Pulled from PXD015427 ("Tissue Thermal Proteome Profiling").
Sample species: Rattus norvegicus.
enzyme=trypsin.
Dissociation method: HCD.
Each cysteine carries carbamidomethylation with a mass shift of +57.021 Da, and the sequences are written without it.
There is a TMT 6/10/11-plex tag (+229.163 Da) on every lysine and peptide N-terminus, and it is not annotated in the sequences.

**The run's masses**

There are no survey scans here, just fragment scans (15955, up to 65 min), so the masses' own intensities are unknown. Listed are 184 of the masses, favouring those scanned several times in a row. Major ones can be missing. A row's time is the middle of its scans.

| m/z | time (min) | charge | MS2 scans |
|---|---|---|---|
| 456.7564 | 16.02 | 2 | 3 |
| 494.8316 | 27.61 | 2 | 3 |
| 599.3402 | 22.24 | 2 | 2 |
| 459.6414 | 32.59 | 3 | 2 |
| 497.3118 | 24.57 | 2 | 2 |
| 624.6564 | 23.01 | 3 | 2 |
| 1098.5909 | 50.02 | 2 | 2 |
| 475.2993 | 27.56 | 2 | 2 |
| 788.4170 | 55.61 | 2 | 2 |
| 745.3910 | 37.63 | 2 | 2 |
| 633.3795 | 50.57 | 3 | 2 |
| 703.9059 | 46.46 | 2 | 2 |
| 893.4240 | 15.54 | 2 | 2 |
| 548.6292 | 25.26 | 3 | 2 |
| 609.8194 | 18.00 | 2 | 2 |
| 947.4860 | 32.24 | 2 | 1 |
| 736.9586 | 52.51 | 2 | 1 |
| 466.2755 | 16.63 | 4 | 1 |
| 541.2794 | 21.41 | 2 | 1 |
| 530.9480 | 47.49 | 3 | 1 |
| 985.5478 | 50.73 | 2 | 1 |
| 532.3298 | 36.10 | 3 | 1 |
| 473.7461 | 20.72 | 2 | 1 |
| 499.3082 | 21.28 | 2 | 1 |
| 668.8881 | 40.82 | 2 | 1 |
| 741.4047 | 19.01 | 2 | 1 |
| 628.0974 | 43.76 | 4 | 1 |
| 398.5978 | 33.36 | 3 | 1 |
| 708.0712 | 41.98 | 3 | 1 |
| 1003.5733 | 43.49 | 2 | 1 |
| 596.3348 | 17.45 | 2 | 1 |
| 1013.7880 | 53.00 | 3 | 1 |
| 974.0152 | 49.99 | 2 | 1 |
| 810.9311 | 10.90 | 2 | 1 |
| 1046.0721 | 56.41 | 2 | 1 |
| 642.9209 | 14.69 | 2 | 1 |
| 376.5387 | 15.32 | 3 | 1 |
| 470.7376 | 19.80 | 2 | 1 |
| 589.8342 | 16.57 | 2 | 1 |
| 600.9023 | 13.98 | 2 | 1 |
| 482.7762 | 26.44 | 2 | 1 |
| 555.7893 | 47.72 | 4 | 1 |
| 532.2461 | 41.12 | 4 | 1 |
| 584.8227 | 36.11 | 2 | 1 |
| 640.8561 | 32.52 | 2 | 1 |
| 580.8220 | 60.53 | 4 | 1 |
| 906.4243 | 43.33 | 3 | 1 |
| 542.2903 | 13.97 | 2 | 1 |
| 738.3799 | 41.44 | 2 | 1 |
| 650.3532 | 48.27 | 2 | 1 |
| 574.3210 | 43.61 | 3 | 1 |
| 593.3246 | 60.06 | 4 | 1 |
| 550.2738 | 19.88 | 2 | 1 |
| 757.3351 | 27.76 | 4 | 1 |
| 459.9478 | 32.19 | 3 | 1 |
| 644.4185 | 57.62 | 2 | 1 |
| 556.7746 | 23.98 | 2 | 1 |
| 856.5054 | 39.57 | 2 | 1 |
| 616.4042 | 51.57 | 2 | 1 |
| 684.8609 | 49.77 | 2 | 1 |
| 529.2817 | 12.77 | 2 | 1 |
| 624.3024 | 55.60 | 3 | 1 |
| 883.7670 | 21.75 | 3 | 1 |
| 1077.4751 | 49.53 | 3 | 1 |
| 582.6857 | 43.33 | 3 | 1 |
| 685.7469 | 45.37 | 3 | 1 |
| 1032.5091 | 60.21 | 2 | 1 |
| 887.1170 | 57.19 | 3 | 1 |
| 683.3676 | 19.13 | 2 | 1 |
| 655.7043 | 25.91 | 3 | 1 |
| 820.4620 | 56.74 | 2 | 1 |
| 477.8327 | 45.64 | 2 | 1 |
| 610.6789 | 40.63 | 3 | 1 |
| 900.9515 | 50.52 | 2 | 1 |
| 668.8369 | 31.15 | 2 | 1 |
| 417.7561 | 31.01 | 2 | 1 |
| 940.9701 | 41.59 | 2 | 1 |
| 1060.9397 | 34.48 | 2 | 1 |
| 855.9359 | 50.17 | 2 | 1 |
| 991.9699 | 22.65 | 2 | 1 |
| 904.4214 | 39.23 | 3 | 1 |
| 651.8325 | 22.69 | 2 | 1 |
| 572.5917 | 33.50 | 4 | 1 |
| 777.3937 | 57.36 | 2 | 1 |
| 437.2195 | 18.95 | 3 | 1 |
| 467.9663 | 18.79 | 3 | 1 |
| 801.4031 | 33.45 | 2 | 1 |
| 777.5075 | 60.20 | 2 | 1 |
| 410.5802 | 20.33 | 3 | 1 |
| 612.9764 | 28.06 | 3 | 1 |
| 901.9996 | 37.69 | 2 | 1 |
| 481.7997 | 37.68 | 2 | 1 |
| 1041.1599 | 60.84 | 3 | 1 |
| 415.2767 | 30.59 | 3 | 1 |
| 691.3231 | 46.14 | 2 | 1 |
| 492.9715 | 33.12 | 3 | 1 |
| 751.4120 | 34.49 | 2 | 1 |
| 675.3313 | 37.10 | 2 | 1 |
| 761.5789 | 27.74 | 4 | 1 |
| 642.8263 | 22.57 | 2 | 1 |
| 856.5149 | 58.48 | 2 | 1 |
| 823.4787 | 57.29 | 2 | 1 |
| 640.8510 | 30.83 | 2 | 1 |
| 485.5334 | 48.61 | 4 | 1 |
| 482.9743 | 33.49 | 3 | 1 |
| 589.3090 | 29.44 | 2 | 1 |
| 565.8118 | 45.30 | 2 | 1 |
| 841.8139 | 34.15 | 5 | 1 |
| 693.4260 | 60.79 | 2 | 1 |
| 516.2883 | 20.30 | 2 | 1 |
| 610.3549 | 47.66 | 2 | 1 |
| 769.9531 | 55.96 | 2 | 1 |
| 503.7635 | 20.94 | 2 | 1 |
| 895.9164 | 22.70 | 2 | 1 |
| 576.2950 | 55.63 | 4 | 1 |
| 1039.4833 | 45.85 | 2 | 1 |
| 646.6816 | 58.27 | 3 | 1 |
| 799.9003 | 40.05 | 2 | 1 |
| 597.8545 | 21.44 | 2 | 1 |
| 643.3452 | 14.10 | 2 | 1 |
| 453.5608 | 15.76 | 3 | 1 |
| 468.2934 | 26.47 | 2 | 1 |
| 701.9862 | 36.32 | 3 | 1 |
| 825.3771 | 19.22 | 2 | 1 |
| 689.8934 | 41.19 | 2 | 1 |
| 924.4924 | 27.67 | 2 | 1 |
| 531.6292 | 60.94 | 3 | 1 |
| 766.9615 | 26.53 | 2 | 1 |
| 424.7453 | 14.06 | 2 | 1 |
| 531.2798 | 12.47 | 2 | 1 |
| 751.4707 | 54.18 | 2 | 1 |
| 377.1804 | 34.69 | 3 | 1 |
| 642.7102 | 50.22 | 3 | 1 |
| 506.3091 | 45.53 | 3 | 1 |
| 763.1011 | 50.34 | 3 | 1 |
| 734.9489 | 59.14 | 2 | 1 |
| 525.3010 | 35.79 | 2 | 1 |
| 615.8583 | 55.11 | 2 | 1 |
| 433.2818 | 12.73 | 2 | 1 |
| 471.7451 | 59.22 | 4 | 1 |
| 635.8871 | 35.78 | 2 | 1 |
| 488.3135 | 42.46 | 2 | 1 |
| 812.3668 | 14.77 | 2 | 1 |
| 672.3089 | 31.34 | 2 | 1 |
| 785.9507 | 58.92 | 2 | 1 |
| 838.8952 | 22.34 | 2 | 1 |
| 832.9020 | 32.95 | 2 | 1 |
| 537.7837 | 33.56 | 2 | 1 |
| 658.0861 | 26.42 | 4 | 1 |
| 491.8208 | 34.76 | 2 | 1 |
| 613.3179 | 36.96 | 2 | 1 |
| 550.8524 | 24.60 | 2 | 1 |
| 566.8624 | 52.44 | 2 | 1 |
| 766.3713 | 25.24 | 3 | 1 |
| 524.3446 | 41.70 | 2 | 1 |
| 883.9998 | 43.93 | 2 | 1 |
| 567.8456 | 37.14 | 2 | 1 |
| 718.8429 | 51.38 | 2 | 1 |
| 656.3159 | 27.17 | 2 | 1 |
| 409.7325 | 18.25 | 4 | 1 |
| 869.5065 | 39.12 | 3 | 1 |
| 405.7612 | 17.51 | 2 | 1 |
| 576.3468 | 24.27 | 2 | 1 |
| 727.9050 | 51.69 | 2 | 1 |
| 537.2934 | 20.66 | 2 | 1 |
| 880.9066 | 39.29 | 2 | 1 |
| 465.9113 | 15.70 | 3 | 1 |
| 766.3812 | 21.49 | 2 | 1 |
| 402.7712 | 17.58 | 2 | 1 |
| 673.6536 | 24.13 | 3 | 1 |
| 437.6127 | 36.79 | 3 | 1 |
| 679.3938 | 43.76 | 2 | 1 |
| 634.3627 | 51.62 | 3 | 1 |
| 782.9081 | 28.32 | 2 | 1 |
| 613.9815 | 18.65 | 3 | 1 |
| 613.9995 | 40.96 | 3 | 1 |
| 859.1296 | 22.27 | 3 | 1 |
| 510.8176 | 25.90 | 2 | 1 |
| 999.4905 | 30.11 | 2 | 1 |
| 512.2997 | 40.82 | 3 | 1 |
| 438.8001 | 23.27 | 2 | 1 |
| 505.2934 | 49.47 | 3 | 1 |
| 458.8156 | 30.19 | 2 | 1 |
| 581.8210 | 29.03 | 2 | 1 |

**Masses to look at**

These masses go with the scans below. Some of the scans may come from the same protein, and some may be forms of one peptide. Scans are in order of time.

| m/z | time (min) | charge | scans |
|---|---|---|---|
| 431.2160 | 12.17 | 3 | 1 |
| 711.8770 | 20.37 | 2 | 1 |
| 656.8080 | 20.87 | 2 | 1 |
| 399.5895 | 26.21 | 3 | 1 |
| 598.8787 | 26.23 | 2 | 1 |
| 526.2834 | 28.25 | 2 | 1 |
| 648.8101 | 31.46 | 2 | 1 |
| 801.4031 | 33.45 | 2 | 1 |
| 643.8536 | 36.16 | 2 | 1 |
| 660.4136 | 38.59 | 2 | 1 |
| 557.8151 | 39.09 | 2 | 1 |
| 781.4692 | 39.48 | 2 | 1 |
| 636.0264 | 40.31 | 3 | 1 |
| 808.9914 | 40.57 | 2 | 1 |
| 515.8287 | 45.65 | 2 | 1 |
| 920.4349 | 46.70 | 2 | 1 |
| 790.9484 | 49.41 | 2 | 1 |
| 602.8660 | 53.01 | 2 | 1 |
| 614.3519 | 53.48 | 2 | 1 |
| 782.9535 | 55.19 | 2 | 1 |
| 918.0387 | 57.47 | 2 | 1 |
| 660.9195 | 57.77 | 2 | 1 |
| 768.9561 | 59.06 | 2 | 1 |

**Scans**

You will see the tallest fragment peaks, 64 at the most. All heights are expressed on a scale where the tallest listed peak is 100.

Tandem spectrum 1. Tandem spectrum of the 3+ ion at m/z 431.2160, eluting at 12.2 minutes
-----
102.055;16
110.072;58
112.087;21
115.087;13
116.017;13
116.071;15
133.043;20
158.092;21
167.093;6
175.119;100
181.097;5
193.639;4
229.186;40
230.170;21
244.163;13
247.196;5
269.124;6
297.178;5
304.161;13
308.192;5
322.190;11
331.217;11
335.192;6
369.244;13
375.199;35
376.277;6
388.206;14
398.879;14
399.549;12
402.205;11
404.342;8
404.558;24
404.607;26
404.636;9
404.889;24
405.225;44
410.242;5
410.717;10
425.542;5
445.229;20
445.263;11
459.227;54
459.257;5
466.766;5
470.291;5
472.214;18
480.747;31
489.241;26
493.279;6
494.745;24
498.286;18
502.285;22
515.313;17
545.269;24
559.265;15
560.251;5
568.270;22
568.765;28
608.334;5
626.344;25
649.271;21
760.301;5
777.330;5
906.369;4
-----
Sequences that fit: {"REQCNAER": "almost certain"}
Protein: Phosphoinositide 3-kinase regulatory subunit 4 (Pik3r4, P0C0R5)
Interpreted peaks: 102.055 -> imm(E) | 112.087 -> imm(R-NH3) | 133.043 -> imm(C(cam)) | 158.092 -> y1-NH3 | 175.119 -> y1 | 193.639 -> b1^2 | 230.170 -> tag ion | 304.161 -> y2 | 322.190 -> b3^2 | 375.199 -> y3 | 402.205 -> b4^2 | 425.542 -> precursor-NH3^3 | 459.227 -> b5^2 | 472.214 -> y4-NH3 | 489.241 -> y4 | 494.745 -> b6^2 | 498.286 -> b2-NH3 | 515.313 -> b2 | 559.265 -> b7^2 | 626.344 -> b3-NH3 | 649.271 -> y5 | 760.301 -> y6-NH3 | 777.330 -> y6 | 906.369 -> y7

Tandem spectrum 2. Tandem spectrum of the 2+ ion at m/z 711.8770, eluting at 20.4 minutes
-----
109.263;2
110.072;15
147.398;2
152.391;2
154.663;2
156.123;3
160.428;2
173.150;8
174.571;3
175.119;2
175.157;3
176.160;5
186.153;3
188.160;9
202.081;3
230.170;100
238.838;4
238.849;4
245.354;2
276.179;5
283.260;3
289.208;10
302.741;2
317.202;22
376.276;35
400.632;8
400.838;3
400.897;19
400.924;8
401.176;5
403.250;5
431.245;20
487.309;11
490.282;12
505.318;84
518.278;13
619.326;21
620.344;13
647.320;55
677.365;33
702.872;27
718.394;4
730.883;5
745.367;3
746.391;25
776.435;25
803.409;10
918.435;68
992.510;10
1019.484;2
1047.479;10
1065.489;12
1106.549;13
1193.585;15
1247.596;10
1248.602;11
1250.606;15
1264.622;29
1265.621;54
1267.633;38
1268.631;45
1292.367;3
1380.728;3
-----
Sequences that fit: {"SNSEVGDEK": "almost certain"}
Protein: Centromere protein C (Cenpc, E9PSW8)
Interpreted peaks: 202.081 -> internal-NS | 230.170 -> tag ion | 289.208 -> a1 | 317.202 -> b1 | 376.276 -> y1 | 403.250 -> a2 | 431.245 -> b2 | 487.309 -> y2-H2O | 490.282 -> a3 | 505.318 -> y2 | 518.278 -> b3 | 619.326 -> a4 | 620.344 -> y3 | 647.320 -> b4 | 677.365 -> y4 | 702.872 -> precursor-H2O^2 | 718.394 -> a5 | 746.391 -> b5 | 776.435 -> y5 | 803.409 -> b6 | 918.435 -> b7 | 992.510 -> y7 | 1019.484 -> a8 | 1047.479 -> b8 | 1106.549 -> y8

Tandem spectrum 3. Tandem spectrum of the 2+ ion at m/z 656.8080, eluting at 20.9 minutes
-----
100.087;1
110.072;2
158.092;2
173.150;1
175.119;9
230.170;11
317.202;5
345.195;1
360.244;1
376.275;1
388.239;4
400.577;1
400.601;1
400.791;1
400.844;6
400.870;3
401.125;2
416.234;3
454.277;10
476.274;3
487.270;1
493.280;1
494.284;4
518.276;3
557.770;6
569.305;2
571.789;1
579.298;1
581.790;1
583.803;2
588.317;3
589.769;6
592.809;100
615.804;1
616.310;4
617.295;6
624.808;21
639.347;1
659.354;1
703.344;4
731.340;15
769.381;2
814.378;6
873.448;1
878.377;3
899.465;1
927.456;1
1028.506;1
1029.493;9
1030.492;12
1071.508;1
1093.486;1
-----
Sequences that fit: {"GEAEDM(ox)LM(ox)R": "highly likely"}
Protein: 1-phosphatidylinositol 4,5-bisphosphate phosphodiesterase gamma-2 (Plcg2, P24135)
Interpreted peaks: 158.092 -> y1-NH3 | 175.119 -> y1 | 230.170 -> tag ion | 388.239 -> a2 | 416.234 -> b2 | 487.270 -> b3 | 518.276 -> y4-CH4SO | 588.317 -> a4 | 616.310 -> b4 | 624.808 -> precursor-CH4SO^2 | 703.344 -> a5 | 731.340 -> b5 | 814.378 -> b6-CH4SO | 878.377 -> b6 | 927.456 -> b7-CH4SO

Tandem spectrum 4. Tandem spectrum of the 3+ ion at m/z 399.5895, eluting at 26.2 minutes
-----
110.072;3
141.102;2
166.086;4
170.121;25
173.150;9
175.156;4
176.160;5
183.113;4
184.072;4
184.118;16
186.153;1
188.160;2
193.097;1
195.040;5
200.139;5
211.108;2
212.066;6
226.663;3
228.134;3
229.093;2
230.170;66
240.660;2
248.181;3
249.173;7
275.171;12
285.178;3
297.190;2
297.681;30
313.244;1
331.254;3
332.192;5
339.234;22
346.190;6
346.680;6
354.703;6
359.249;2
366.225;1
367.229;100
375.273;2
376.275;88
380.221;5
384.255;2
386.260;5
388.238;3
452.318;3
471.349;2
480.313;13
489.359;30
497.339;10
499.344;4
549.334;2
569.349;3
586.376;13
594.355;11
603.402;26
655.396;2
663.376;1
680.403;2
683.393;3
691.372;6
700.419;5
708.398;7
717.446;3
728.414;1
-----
Sequences that fit: {"HLNGGIK": "highly likely"}
Protein: Tetratricopeptide repeat domain 39D (Ttc39d, D4A7N7)
Interpreted peaks: 110.072 -> imm(H) | 184.118 -> b1^2 | 200.139 -> internal-LN-CO | 228.134 -> internal-LN | 229.093 -> internal-NGG | 230.170 -> tag ion | 240.660 -> b2^2 | 297.681 -> b3^2 | 339.234 -> a1 | 346.190 -> b5-NH3^2 | 354.703 -> b5^2 | 359.249 -> y1-NH3 | 367.229 -> b1 | 376.275 -> y1 | 452.318 -> a2 | 471.349 -> y2-H2O | 480.313 -> b2 | 489.359 -> y2 | 586.376 -> y4-NH3 | 594.355 -> b3 | 603.402 -> y4 | 680.403 -> a5 | 691.372 -> b5-NH3 | 700.419 -> y5-NH3 | 708.398 -> b5 | 717.446 -> y5

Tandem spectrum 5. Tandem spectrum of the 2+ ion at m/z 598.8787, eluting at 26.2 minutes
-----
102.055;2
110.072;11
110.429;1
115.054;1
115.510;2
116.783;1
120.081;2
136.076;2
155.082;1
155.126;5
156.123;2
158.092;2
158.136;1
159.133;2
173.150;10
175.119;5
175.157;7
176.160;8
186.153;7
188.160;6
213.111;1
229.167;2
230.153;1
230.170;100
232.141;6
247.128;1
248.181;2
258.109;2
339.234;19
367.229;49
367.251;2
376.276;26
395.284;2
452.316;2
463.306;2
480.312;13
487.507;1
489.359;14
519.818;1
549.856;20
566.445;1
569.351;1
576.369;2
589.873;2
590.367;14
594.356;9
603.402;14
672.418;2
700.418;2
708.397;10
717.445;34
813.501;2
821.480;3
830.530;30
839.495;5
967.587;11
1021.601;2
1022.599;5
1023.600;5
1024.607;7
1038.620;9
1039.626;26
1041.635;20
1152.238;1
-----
Same neutral mass as scan 4, at another charge and at about the same time. The peaks in common include scan 4's b1, b2, b3, b5, y1, y2, y4 and y5.
Sequences that fit: {"HLNGGIK": "highly likely"}
Protein: Tetratricopeptide repeat domain 39D (Ttc39d, D4A7N7)
Interpreted peaks: 110.072 -> imm(H) | 230.170 -> tag ion | 339.234 -> a1 | 367.229 -> b1 | 376.276 -> y1 | 452.316 -> a2 | 480.312 -> b2 | 489.359 -> y2 | 589.873 -> precursor-H2O^2 | 590.367 -> precursor-NH3^2 | 594.356 -> b3 | 603.402 -> y4 | 700.418 -> y5-NH3 | 708.397 -> b5 | 717.445 -> y5 | 813.501 -> y6-NH3 | 821.480 -> b6 | 830.530 -> y6

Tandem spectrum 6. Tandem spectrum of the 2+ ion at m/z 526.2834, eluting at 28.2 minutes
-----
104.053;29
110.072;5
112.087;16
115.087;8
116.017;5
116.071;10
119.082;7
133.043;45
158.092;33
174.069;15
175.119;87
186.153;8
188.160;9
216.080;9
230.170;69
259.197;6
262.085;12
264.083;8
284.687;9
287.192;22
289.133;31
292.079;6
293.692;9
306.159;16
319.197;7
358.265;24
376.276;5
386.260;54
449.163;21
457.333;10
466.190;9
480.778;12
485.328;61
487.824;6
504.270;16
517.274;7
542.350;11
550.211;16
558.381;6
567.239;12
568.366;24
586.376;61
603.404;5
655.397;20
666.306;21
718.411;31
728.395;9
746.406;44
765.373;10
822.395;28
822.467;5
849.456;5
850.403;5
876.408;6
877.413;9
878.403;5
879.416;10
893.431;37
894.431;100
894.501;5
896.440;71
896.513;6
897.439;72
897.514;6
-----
Sequences that fit: {"GVVTCMR": "almost certain"}
Protein: Ribosomal RNA-processing protein 42 (Exosc7, A0ABK0M8G9)
Interpreted peaks: 104.053 -> imm(M) | 112.087 -> imm(R-NH3) | 133.043 -> imm(C(cam)) | 158.092 -> y1-NH3 | 175.119 -> y1 | 230.170 -> tag ion | 259.197 -> a1 | 262.085 -> internal-TC | 264.083 -> internal-CM-CO | 287.192 -> b1 | 289.133 -> y2-NH3 | 292.079 -> internal-CM | 306.159 -> y2 | 358.265 -> a2 | 386.260 -> b2 | 449.163 -> y3-NH3 | 457.333 -> a3 | 466.190 -> y3 | 485.328 -> b3 | 517.274 -> precursor-H2O^2 | 550.211 -> y4-NH3 | 558.381 -> a4 | 567.239 -> y4 | 568.366 -> b4-H2O | 586.376 -> b4 | 666.306 -> y5 | 718.411 -> a5 | 728.395 -> b5-H2O | 746.406 -> b5 | 765.373 -> y6

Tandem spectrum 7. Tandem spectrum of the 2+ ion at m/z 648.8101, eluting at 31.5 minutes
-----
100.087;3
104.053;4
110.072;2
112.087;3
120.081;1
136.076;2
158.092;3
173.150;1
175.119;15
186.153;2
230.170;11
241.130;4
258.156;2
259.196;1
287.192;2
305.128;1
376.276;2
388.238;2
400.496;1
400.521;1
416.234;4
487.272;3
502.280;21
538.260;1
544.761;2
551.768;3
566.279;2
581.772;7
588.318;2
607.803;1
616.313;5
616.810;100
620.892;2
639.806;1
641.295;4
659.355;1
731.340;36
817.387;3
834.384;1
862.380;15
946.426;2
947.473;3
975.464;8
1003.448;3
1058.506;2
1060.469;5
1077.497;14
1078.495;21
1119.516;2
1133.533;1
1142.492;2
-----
Relative to scan 3, this peptide measures about 16.00 Da lighter. Recurring here: scan 3's b2, b3, b4, b5 and y1. Shifted by that mass: that scan's b6 to 862.380.
Sequences that fit: {"GEAEDMLM(ox)R": "almost certain"}
Protein: 1-phosphatidylinositol 4,5-bisphosphate phosphodiesterase gamma-2 (Plcg2, P24135)
Interpreted peaks: 104.053 -> imm(M) | 112.087 -> imm(R-NH3) | 158.092 -> y1-NH3 | 175.119 -> y1 | 230.170 -> tag ion | 258.156 -> y2-CH4SO | 259.196 -> a1 | 287.192 -> b1 | 305.128 -> y2-NH3 | 388.238 -> a2 | 416.234 -> b2 | 487.272 -> b3 | 502.280 -> y4-CH4SO | 566.279 -> y4 | 588.318 -> a4 | 616.313 -> b4 | 616.810 -> precursor-CH4SO^2 | 639.806 -> precursor-H2O^2 | 731.340 -> b5 | 817.387 -> y7-CH4SO | 834.384 -> a6 | 862.380 -> b6 | 946.426 -> y8-CH4SO | 947.473 -> a7 | 975.464 -> b7 | 1058.506 -> b8-CH4SO

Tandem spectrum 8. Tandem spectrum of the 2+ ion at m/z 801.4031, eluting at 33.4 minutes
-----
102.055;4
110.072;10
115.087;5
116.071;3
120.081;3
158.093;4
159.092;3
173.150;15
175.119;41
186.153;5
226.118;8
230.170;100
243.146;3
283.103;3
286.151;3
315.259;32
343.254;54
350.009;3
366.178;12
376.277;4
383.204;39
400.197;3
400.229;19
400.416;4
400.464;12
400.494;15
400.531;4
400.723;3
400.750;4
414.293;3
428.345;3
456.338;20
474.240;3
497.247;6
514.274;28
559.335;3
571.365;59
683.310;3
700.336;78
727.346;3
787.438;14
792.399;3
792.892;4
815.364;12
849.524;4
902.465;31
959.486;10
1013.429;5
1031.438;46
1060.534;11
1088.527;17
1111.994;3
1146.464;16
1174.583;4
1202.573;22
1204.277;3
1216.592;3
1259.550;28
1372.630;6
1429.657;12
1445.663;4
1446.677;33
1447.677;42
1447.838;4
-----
Sequences that fit: {"LLDSEDGENPQR": "almost certain"}
Protein: Mediator complex subunit 12 (Med12, A0A096MKF8)
Interpreted peaks: 102.055 -> imm(E) | 158.093 -> y1-NH3 | 175.119 -> y1 | 226.118 -> internal-PQ | 230.170 -> tag ion | 286.151 -> y2-NH3 | 315.259 -> a1 | 343.254 -> b1 | 383.204 -> y3-NH3 | 400.229 -> y3 | 428.345 -> a2 | 456.338 -> b2 | 497.247 -> y4-NH3 | 514.274 -> y4 | 571.365 -> b3 | 683.310 -> y6-NH3 | 700.336 -> y6 | 787.438 -> b5 | 792.399 -> precursor-H2O^2 | 792.892 -> precursor-NH3^2 | 815.364 -> y7 | 902.465 -> b6 | 959.486 -> b7 | 1013.429 -> y9-H2O | 1031.438 -> y9 | 1060.534 -> a8 | 1088.527 -> b8 | 1146.464 -> y10 | 1174.583 -> a9 | 1202.573 -> b9 | 1259.550 -> y11

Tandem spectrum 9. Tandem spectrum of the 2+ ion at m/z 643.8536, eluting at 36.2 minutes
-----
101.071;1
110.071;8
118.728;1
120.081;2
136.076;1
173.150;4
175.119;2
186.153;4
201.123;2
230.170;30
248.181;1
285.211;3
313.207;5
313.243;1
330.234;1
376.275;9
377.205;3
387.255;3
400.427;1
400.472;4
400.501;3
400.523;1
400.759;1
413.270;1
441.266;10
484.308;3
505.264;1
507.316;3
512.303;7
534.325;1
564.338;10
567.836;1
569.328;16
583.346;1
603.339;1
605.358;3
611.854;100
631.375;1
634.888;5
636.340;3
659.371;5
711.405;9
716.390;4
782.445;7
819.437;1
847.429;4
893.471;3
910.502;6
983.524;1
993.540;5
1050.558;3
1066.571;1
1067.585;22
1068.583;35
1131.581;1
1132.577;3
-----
Sequences that fit: {"M(ox)QAFGMK": "highly likely"}
Protein: D-3-phosphoglycerate dehydrogenase (Phgdh, O08651)
Interpreted peaks: 101.071 -> imm(Q) | 120.081 -> imm(F) | 230.170 -> tag ion | 376.275 -> y1 | 377.205 -> b1 | 441.266 -> b2-CH4SO | 505.264 -> b2 | 507.316 -> y2 | 512.303 -> b3-CH4SO | 564.338 -> y3 | 611.854 -> precursor-CH4SO^2 | 659.371 -> b4-CH4SO | 711.405 -> y4 | 716.390 -> b5-CH4SO | 782.445 -> y5 | 847.429 -> b6-CH4SO | 893.471 -> y6-NH3 | 910.502 -> y6

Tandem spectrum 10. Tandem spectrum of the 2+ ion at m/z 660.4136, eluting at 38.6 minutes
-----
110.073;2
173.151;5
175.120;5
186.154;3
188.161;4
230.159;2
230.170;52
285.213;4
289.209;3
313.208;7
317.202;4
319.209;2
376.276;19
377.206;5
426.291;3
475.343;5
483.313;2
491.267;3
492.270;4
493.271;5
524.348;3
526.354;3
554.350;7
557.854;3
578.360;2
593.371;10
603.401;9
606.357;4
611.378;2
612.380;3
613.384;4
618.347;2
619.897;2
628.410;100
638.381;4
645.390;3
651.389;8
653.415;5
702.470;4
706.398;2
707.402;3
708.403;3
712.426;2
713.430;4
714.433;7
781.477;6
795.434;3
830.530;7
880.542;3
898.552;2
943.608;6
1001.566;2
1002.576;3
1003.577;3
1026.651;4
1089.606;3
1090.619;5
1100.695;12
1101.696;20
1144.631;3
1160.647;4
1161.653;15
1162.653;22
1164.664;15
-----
Sequences that fit: {"M(ox)LGAVQVK": "highly likely"}
Protein: Syntaxin-binding protein 6 (Stxbp6, A0A8I6AIW8)
Interpreted peaks: 230.170 -> tag ion | 376.276 -> y1 | 377.206 -> b1 | 426.291 -> b2-CH4SO | 475.343 -> y2 | 483.313 -> b3-CH4SO | 554.350 -> b4-CH4SO | 603.401 -> y3 | 618.347 -> b4 | 628.410 -> precursor-CH4SO^2 | 653.415 -> b5-CH4SO | 702.470 -> y4 | 781.477 -> b6-CH4SO | 830.530 -> y6 | 880.542 -> b7-CH4SO | 943.608 -> y7

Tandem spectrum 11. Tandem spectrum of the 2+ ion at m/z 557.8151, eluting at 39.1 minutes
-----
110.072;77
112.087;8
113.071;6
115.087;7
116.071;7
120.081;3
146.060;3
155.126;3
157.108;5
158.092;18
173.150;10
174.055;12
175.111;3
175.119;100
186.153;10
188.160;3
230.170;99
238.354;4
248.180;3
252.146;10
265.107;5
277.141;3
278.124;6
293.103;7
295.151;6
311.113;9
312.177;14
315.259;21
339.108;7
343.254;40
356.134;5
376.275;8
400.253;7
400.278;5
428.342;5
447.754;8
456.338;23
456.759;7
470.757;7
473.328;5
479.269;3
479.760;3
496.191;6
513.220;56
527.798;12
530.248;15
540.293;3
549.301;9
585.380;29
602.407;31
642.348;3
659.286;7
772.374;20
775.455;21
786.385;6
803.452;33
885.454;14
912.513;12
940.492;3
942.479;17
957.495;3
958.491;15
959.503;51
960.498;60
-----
Sequences that fit: no confident match

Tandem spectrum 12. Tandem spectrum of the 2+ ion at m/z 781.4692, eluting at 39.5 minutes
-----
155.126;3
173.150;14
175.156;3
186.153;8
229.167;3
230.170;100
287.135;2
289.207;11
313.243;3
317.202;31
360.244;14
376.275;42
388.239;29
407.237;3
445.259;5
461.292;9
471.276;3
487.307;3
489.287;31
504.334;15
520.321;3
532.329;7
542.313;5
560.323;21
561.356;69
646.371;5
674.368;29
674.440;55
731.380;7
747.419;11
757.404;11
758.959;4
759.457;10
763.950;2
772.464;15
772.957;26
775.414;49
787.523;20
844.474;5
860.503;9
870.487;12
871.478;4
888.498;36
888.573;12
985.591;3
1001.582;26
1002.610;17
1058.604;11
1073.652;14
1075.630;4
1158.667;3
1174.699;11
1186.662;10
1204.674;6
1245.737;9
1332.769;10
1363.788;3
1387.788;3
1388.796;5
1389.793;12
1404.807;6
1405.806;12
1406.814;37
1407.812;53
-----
Sequences that fit: {"SATANTILGQK": "almost certain"}
Protein: GTPase, IMAP family member 7 (Gimap7, A0A8I5ZMV6)
Interpreted peaks: 230.170 -> tag ion | 287.135 -> internal-TAN | 289.207 -> a1 | 317.202 -> b1 | 360.244 -> a2 | 376.275 -> y1 | 388.239 -> b2 | 461.292 -> a3 | 471.276 -> b3-H2O | 487.307 -> y2-NH3 | 489.287 -> b3 | 504.334 -> y2 | 532.329 -> a4 | 542.313 -> b4-H2O | 560.323 -> b4 | 561.356 -> y3 | 646.371 -> a5 | 674.368 -> b5 | 674.440 -> y4 | 747.419 -> a6 | 757.404 -> b6-H2O | 772.464 -> precursor-H2O^2 | 772.957 -> precursor-NH3^2 | 775.414 -> b6 | 787.523 -> y5 | 860.503 -> a7 | 870.487 -> b7-H2O | 871.478 -> b7-NH3 | 888.498 -> b7 | 888.573 -> y6 | 985.591 -> y7-NH3 | 1001.582 -> b8 | 1002.610 -> y7 | 1058.604 -> b9 | 1073.652 -> y8 | 1158.667 -> a10 | 1174.699 -> y9 | 1186.662 -> b10 | 1245.737 -> y10

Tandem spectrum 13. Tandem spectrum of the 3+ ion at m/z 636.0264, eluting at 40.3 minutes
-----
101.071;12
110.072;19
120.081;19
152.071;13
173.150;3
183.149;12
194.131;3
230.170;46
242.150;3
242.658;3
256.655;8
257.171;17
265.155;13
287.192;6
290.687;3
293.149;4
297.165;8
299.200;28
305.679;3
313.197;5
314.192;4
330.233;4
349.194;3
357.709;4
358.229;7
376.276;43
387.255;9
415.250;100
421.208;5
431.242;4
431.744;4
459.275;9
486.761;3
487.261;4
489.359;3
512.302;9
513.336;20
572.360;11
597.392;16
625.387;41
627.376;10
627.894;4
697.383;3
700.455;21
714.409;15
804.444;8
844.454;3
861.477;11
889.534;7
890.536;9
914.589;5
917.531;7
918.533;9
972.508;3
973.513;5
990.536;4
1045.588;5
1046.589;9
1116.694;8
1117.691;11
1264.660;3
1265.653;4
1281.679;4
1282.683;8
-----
Sequences that fit: unassigned

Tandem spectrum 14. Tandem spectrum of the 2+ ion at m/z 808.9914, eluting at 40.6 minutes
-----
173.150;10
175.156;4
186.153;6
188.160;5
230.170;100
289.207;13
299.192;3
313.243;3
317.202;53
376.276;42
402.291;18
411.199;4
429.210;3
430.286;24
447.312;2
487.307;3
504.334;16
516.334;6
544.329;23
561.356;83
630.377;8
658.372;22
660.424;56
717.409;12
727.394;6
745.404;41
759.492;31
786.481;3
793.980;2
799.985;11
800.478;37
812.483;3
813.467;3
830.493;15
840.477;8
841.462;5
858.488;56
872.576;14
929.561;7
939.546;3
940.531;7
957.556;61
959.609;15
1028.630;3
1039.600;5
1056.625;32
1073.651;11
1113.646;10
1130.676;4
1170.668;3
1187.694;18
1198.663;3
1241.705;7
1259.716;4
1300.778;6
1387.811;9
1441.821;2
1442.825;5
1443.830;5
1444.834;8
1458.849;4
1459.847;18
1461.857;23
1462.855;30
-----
Sequences that fit: {"SINNSLVVGQK": "almost certain"}
Protein: Protein-glutamine gamma-glutamyltransferase 2 (Tgm2, Q9WVJ6)
Interpreted peaks: 230.170 -> tag ion | 289.207 -> a1 | 317.202 -> b1 | 376.276 -> y1 | 402.291 -> a2 | 429.210 -> internal-INNS | 430.286 -> b2 | 487.307 -> y2-NH3 | 504.334 -> y2 | 516.334 -> a3 | 544.329 -> b3 | 561.356 -> y3 | 630.377 -> a4 | 658.372 -> b4 | 660.424 -> y4 | 717.409 -> a5 | 727.394 -> b5-H2O | 745.404 -> b5 | 759.492 -> y5 | 799.985 -> precursor-H2O^2 | 800.478 -> precursor-NH3^2 | 830.493 -> a6 | 840.477 -> b6-H2O | 841.462 -> b6-NH3 | 858.488 -> b6 | 872.576 -> y6 | 929.561 -> a7 | 939.546 -> b7-H2O | 940.531 -> b7-NH3 | 957.556 -> b7 | 959.609 -> y7 | 1028.630 -> a8 | 1039.600 -> b8-NH3 | 1056.625 -> b8 | 1073.651 -> y8 | 1113.646 -> b9 | 1170.668 -> y9-NH3 | 1187.694 -> y9 | 1241.705 -> b10 | 1300.778 -> y10

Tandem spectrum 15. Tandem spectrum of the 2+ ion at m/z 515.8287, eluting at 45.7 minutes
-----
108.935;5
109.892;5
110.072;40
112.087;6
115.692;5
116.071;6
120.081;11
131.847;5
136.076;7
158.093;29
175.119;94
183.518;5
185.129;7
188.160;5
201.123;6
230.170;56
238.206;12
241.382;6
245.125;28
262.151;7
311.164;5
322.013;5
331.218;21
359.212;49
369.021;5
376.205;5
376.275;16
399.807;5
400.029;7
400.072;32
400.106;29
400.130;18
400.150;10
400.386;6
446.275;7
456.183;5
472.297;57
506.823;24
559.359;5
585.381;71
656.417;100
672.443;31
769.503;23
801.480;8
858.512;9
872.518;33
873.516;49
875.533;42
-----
Sequences that fit: {"ELLALSR": "more likely than not", "ELLAISR": "less likely"}
The sequence fits with Ile and with Leu.
Protein: SAM and SH3 domain containing 3 (Sash3, F7EM42)
Interpreted peaks for the first candidate: 112.087 -> imm(R-NH3) | 158.093 -> y1-NH3 | 175.119 -> y1 | 185.129 -> internal-LA | 201.123 -> internal-LS | 230.170 -> tag ion | 245.125 -> y2-NH3 | 262.151 -> y2 | 331.218 -> a1 | 359.212 -> b1 | 446.275 -> y4 | 472.297 -> b2 | 506.823 -> precursor-H2O^2 | 559.359 -> y5 | 585.381 -> b3 | 656.417 -> b4 | 672.443 -> y6 | 769.503 -> b5

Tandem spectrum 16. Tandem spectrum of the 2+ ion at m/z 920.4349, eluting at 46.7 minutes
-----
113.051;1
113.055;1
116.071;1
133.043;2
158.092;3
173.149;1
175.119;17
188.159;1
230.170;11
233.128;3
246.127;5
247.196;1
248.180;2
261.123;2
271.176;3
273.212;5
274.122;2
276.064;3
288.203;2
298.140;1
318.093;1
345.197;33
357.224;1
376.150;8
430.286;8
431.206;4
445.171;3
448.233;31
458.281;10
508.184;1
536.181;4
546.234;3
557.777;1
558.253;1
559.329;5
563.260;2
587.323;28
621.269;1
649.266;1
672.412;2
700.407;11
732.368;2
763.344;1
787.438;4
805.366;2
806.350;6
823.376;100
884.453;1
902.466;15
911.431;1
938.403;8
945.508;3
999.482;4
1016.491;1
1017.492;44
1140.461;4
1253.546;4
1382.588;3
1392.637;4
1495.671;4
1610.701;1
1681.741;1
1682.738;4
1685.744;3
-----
Sequences that fit: {"DIELSDDPYDCIR": "almost certain"}
Protein: Ribosomal RNA-processing protein 42 (Exosc7, A0ABK0M8G9)
Interpreted peaks: 133.043 -> imm(C(cam)) | 158.092 -> y1-NH3 | 175.119 -> y1 | 230.170 -> tag ion | 233.128 -> internal-PY-CO | 246.127 -> internal-CI-CO | 261.123 -> internal-PY | 271.176 -> y2-NH3 | 274.122 -> internal-CI | 276.064 -> internal-DC | 288.203 -> y2 | 318.093 -> internal-SDD | 345.197 -> b1 | 376.150 -> internal-DPY | 430.286 -> a2 | 431.206 -> y3-NH3 | 448.233 -> y3 | 458.281 -> b2 | 536.181 -> internal-PYDC | 546.234 -> y4-NH3 | 559.329 -> a3 | 563.260 -> y4 | 587.323 -> b3 | 649.266 -> internal-PYDCI | 672.412 -> a4 | 700.407 -> b4 | 787.438 -> b5 | 805.366 -> y6-H2O | 806.350 -> y6-NH3 | 823.376 -> y6 | 884.453 -> b6-H2O | 902.466 -> b6 | 911.431 -> precursor-H2O^2 | 938.403 -> y7 | 999.482 -> b7-H2O | 1017.492 -> b7 | 1140.461 -> y9 | 1253.546 -> y10 | 1382.588 -> y11 | 1392.637 -> b10 | 1495.671 -> y12

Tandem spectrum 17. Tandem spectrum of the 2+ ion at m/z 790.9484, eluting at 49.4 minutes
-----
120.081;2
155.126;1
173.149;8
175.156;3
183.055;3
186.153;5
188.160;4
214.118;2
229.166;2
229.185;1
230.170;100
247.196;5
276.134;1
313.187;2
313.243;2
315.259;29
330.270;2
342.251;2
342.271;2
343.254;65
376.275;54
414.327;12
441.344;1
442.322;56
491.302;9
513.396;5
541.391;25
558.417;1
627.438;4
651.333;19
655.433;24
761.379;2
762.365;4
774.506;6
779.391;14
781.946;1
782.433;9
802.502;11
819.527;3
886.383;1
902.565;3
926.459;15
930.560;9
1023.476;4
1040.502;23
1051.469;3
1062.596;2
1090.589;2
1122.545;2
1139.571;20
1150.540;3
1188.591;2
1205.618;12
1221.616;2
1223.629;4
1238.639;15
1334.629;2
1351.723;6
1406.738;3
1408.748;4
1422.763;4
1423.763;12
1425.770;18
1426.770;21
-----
Sequences that fit: {"LVVNFQCDK": "almost certain"}
Protein: Protein-glutamine gamma-glutamyltransferase 2 (Tgm2, Q9WVJ6)
Interpreted peaks: 120.081 -> imm(F) | 214.118 -> internal-VN | 230.170 -> tag ion | 276.134 -> internal-FQ | 313.187 -> internal-VVN | 315.259 -> a1 | 343.254 -> b1 | 376.275 -> y1 | 414.327 -> a2 | 442.322 -> b2 | 491.302 -> y2 | 513.396 -> a3 | 541.391 -> b3 | 627.438 -> a4 | 651.333 -> y3 | 655.433 -> b4 | 761.379 -> y4-H2O | 762.365 -> y4-NH3 | 774.506 -> a5 | 779.391 -> y4 | 781.946 -> precursor-H2O^2 | 782.433 -> precursor-NH3^2 | 802.502 -> b5 | 902.565 -> a6 | 926.459 -> y5 | 930.560 -> b6 | 1023.476 -> y6-NH3 | 1040.502 -> y6 | 1062.596 -> a7 | 1090.589 -> b7 | 1122.545 -> y7-NH3 | 1139.571 -> y7 | 1188.591 -> b8-NH3 | 1205.618 -> b8 | 1221.616 -> y8-NH3 | 1238.639 -> y8

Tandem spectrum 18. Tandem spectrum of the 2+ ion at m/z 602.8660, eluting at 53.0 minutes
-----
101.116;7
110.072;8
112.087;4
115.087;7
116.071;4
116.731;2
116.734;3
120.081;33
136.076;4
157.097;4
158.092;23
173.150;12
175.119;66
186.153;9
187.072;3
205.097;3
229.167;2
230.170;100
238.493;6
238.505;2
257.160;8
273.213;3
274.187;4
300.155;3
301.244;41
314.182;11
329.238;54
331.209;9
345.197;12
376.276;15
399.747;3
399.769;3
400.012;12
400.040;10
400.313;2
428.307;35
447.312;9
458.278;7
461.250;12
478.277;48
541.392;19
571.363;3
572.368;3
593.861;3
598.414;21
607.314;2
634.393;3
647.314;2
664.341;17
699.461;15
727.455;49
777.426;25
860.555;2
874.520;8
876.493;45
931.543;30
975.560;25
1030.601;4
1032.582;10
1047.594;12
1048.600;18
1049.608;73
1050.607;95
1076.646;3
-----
Sequences that fit: {"VVLGEFGVR": "almost certain"}
Protein: DNA-directed RNA polymerases I and III subunit RPAC1 (Polr1c, A6JIS7)
Interpreted peaks: 112.087 -> imm(R-NH3) | 120.081 -> imm(F) | 157.097 -> internal-GV | 158.092 -> y1-NH3 | 175.119 -> y1 | 187.072 -> internal-GE | 205.097 -> internal-FG | 230.170 -> tag ion | 257.160 -> y2-NH3 | 274.187 -> y2 | 300.155 -> internal-LGE | 301.244 -> a1 | 314.182 -> y3-NH3 | 329.238 -> b1 | 331.209 -> y3 | 400.313 -> a2 | 428.307 -> b2 | 461.250 -> y4-NH3 | 478.277 -> y4 | 541.392 -> b3 | 593.861 -> precursor-H2O^2 | 598.414 -> b4 | 607.314 -> y5 | 647.314 -> y6-NH3 | 664.341 -> y6 | 699.461 -> a5 | 727.455 -> b5 | 777.426 -> y7 | 874.520 -> b6 | 876.493 -> y8 | 931.543 -> b7

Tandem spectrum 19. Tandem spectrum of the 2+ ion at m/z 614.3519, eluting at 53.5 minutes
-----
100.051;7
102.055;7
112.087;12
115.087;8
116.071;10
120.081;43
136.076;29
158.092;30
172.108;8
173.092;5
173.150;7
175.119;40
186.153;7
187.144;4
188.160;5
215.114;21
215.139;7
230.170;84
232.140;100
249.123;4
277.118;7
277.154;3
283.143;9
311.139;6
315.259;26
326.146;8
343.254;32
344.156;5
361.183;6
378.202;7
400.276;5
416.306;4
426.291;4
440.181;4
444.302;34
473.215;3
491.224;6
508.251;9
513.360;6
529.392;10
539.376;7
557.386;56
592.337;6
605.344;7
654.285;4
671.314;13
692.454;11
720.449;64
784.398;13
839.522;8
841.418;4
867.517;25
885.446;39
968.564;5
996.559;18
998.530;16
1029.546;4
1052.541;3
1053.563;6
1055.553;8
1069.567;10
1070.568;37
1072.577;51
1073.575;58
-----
Sequences that fit: {"LTLYFEGR": "almost certain"}
Protein: Protein-glutamine gamma-glutamyltransferase 2 (Tgm2, Q9WVJ6)
Interpreted peaks: 102.055 -> imm(E) | 112.087 -> imm(R-NH3) | 120.081 -> imm(F) | 136.076 -> imm(Y) | 158.092 -> y1-NH3 | 175.119 -> y1 | 187.144 -> internal-TL-CO | 215.114 -> y2-NH3 | 215.139 -> internal-TL | 230.170 -> tag ion | 232.140 -> y2 | 249.123 -> internal-FE-CO | 277.118 -> internal-FE | 277.154 -> internal-LY | 283.143 -> internal-YF-CO | 311.139 -> internal-YF | 315.259 -> a1 | 343.254 -> b1 | 344.156 -> y3-NH3 | 361.183 -> y3 | 378.202 -> internal-TLY | 416.306 -> a2 | 426.291 -> b2-H2O | 440.181 -> internal-YFE | 444.302 -> b2 | 491.224 -> y4-NH3 | 508.251 -> y4 | 529.392 -> a3 | 539.376 -> b3-H2O | 557.386 -> b3 | 605.344 -> precursor-H2O^2 | 654.285 -> y5-NH3 | 671.314 -> y5 | 692.454 -> a4 | 720.449 -> b4 | 784.398 -> y6 | 839.522 -> a5 | 867.517 -> b5 | 885.446 -> y7 | 968.564 -> a6 | 996.559 -> b6

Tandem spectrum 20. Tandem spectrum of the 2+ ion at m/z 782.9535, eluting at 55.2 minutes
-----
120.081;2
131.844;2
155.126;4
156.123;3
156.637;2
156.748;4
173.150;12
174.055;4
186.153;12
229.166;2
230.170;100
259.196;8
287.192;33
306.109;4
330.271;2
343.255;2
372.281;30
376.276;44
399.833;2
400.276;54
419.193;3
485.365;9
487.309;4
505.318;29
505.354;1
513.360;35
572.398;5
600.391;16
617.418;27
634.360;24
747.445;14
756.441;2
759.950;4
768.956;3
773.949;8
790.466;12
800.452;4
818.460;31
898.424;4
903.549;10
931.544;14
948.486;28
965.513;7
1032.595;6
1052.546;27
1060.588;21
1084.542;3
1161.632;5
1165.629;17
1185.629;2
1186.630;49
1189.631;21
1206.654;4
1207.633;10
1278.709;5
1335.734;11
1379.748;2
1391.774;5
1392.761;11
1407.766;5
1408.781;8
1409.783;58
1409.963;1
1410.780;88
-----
Sequences that fit: {"GLLSW(diox)IEEK": "highly likely"}
Protein: Biliverdin reductase A (Blvra, P46844)
Interpreted peaks: 230.170 -> tag ion | 259.196 -> a1 | 287.192 -> b1 | 306.109 -> internal-SW(diox) | 372.281 -> a2 | 376.276 -> y1 | 400.276 -> b2 | 419.193 -> internal-LSW(diox) | 485.365 -> a3 | 487.309 -> y2-H2O | 505.318 -> y2 | 513.360 -> b3 | 572.398 -> a4 | 600.391 -> b4 | 634.360 -> y3 | 747.445 -> y4 | 773.949 -> precursor-H2O^2 | 790.466 -> a5 | 800.452 -> b5-H2O | 818.460 -> b5 | 903.549 -> a6 | 931.544 -> b6 | 948.486 -> y5-NH3 | 965.513 -> y5 | 1032.595 -> a7 | 1052.546 -> y6 | 1060.588 -> b7 | 1161.632 -> a8 | 1165.629 -> y7 | 1189.631 -> b8 | 1278.709 -> y8

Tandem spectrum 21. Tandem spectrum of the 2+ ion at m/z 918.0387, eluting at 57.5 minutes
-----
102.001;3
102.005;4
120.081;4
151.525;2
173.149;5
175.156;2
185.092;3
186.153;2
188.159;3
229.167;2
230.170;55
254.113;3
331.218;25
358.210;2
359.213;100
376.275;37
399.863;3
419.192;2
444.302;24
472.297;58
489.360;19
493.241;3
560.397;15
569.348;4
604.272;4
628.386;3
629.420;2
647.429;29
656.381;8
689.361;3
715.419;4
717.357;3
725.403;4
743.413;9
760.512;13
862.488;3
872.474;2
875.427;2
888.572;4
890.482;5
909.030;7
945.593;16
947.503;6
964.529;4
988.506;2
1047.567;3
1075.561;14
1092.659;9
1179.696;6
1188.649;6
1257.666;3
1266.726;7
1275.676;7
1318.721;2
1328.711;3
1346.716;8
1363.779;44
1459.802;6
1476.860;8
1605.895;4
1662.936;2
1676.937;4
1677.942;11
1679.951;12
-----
Sequences that fit: {"ELPSSFGQLSALK": "almost certain"}
Protein: Leucine-rich repeat-containing protein 57 (Lrrc57, Q5FVI3)
Interpreted peaks: 120.081 -> imm(F) | 185.092 -> internal-PS | 230.170 -> tag ion | 331.218 -> a1 | 359.213 -> b1 | 376.275 -> y1 | 419.192 -> internal-PSSF | 444.302 -> a2 | 472.297 -> b2 | 489.360 -> y2 | 560.397 -> y3 | 569.348 -> b3 | 604.272 -> internal-PSSFGQ | 628.386 -> a4 | 629.420 -> y4-H2O | 647.429 -> y4 | 656.381 -> b4 | 715.419 -> a5 | 725.403 -> b5-H2O | 743.413 -> b5 | 760.512 -> y5 | 862.488 -> a6 | 872.474 -> b6-H2O | 888.572 -> y6 | 890.482 -> b6 | 909.030 -> precursor-H2O^2 | 945.593 -> y7 | 947.503 -> b7 | 1047.567 -> a8 | 1075.561 -> b8 | 1092.659 -> y8 | 1179.696 -> y9 | 1188.649 -> b9 | 1257.666 -> b10-H2O | 1266.726 -> y10 | 1275.676 -> b10 | 1318.721 -> a11 | 1328.711 -> b11-H2O | 1346.716 -> b11 | 1363.779 -> y11 | 1459.802 -> b12 | 1476.860 -> y12

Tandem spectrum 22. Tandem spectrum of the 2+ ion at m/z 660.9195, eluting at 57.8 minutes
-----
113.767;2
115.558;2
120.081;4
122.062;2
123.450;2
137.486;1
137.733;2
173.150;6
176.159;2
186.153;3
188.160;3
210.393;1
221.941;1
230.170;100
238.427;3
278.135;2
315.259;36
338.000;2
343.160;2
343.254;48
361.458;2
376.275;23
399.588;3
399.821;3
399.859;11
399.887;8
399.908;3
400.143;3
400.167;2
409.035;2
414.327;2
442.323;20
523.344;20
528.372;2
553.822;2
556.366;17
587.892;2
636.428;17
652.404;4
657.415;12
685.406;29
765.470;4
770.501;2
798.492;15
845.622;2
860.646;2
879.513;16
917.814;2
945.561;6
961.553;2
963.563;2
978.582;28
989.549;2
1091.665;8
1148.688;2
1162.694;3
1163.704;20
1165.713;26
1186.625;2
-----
Sequences that fit: {"IVNELFK": "almost certain"}
Protein: UBX domain-containing protein 2B (Ubxn2b, P0C627)
Interpreted peaks: 120.081 -> imm(F) | 230.170 -> tag ion | 315.259 -> a1 | 343.160 -> internal-VNE | 343.254 -> b1 | 376.275 -> y1 | 414.327 -> a2 | 442.323 -> b2 | 523.344 -> y2 | 528.372 -> a3 | 556.366 -> b3 | 636.428 -> y3 | 652.404 -> precursor-NH3^2 | 657.415 -> a4 | 685.406 -> b4 | 765.470 -> y4 | 770.501 -> a5 | 798.492 -> b5 | 879.513 -> y5 | 945.561 -> b6 | 961.553 -> y6-NH3 | 978.582 -> y6

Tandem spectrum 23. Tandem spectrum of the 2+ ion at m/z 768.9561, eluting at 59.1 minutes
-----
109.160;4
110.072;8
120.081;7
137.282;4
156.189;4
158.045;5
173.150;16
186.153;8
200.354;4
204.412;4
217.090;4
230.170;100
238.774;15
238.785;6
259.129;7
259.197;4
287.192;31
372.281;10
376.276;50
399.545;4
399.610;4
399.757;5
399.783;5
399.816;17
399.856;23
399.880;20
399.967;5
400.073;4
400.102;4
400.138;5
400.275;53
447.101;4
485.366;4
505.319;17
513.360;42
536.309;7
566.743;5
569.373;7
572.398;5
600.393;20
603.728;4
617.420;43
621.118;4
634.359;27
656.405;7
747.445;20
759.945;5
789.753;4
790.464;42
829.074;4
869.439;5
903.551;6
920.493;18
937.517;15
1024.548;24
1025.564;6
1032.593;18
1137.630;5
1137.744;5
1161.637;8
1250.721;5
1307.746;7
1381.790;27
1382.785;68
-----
Relative to scan 20, this peptide measures about 27.99 Da lighter. Recurring here: scan 20's b1, b2, b3, b4, y1, y2, y3 and y4. Shifted by that mass: that scan's b5 to 790.464, b6 to 903.551, b7 to 1032.593, b8 to 1161.637, y5 to 937.517.
Sequences that fit: {"GLLSW(kyn)IEEK": "highly likely"}
Protein: Biliverdin reductase A (Blvra, P46844)
Interpreted peaks: 230.170 -> tag ion | 259.197 -> a1 | 287.192 -> b1 | 372.281 -> a2 | 376.276 -> y1 | 400.275 -> b2 | 485.366 -> a3 | 505.319 -> y2 | 513.360 -> b3 | 572.398 -> a4 | 600.393 -> b4 | 634.359 -> y3 | 747.445 -> y4 | 759.945 -> precursor-H2O^2 | 790.464 -> b5 | 903.551 -> b6 | 920.493 -> y5-NH3 | 937.517 -> y5 | 1024.548 -> y6 | 1032.593 -> b7 | 1137.630 -> y7 | 1161.637 -> b8 | 1250.721 -> y8

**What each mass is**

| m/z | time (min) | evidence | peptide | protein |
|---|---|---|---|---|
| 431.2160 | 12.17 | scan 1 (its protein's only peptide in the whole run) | REQCNAER | Pik3r4 (rests on one peptide) |
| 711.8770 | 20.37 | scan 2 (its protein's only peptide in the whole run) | SNSEVGDEK | Cenpc (rests on one peptide) |
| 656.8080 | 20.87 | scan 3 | GEAEDM(ox)LM(ox)R | Plcg2 |
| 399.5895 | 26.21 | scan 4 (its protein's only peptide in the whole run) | HLNGGIK | Ttc39d (rests on one peptide) |
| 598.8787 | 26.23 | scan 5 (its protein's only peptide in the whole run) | HLNGGIK | Ttc39d (rests on one peptide) |
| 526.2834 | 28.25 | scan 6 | GVVTCMR | Exosc7 |
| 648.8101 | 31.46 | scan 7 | GEAEDMLM(ox)R | Plcg2 |
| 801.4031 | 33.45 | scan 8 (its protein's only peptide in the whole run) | LLDSEDGENPQR | Med12 (rests on one peptide) |
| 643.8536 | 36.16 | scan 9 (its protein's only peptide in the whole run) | M(ox)QAFGMK | Phgdh (rests on one peptide) |
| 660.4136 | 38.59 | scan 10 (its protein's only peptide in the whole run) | M(ox)LGAVQVK | Stxbp6 (rests on one peptide) |
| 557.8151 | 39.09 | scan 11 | unknown | - |
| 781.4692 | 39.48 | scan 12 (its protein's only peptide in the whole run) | SATANTILGQK | Gimap7 (rests on one peptide) |
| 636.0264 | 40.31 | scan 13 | unknown | - |
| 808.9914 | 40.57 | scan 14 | SINNSLVVGQK | Tgm2 |
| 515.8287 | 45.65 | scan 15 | ELLALSR (I or L uncertain) | Sash3 |
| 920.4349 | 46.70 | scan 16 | DIELSDDPYDCIR | Exosc7 |
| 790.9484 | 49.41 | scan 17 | LVVNFQCDK | Tgm2 |
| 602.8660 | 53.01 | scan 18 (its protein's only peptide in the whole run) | VVLGEFGVR | Polr1c (rests on one peptide) |
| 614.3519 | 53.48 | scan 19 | LTLYFEGR | Tgm2 |
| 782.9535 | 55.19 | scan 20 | GLLSW(diox)IEEK | Blvra |
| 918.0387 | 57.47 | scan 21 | ELPSSFGQLSALK | Lrrc57 |
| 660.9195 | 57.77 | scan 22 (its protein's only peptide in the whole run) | IVNELFK | Ubxn2b (rests on one peptide) |
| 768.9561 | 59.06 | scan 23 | GLLSW(kyn)IEEK | Blvra |

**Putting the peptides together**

- Scans 6 and 16: 2 peptides of Ribosomal RNA-processing protein 42 (Exosc7, A0ABK0M8G9). These scans cover residues 179-191 and 234-240 of its 444 residues.
- Scans 14, 17 and 19: 3 peptides of Protein-glutamine gamma-glutamyltransferase 2 (Tgm2, Q9WVJ6). These scans cover residues 41-48, 415-425 and 663-671 of its 686 residues.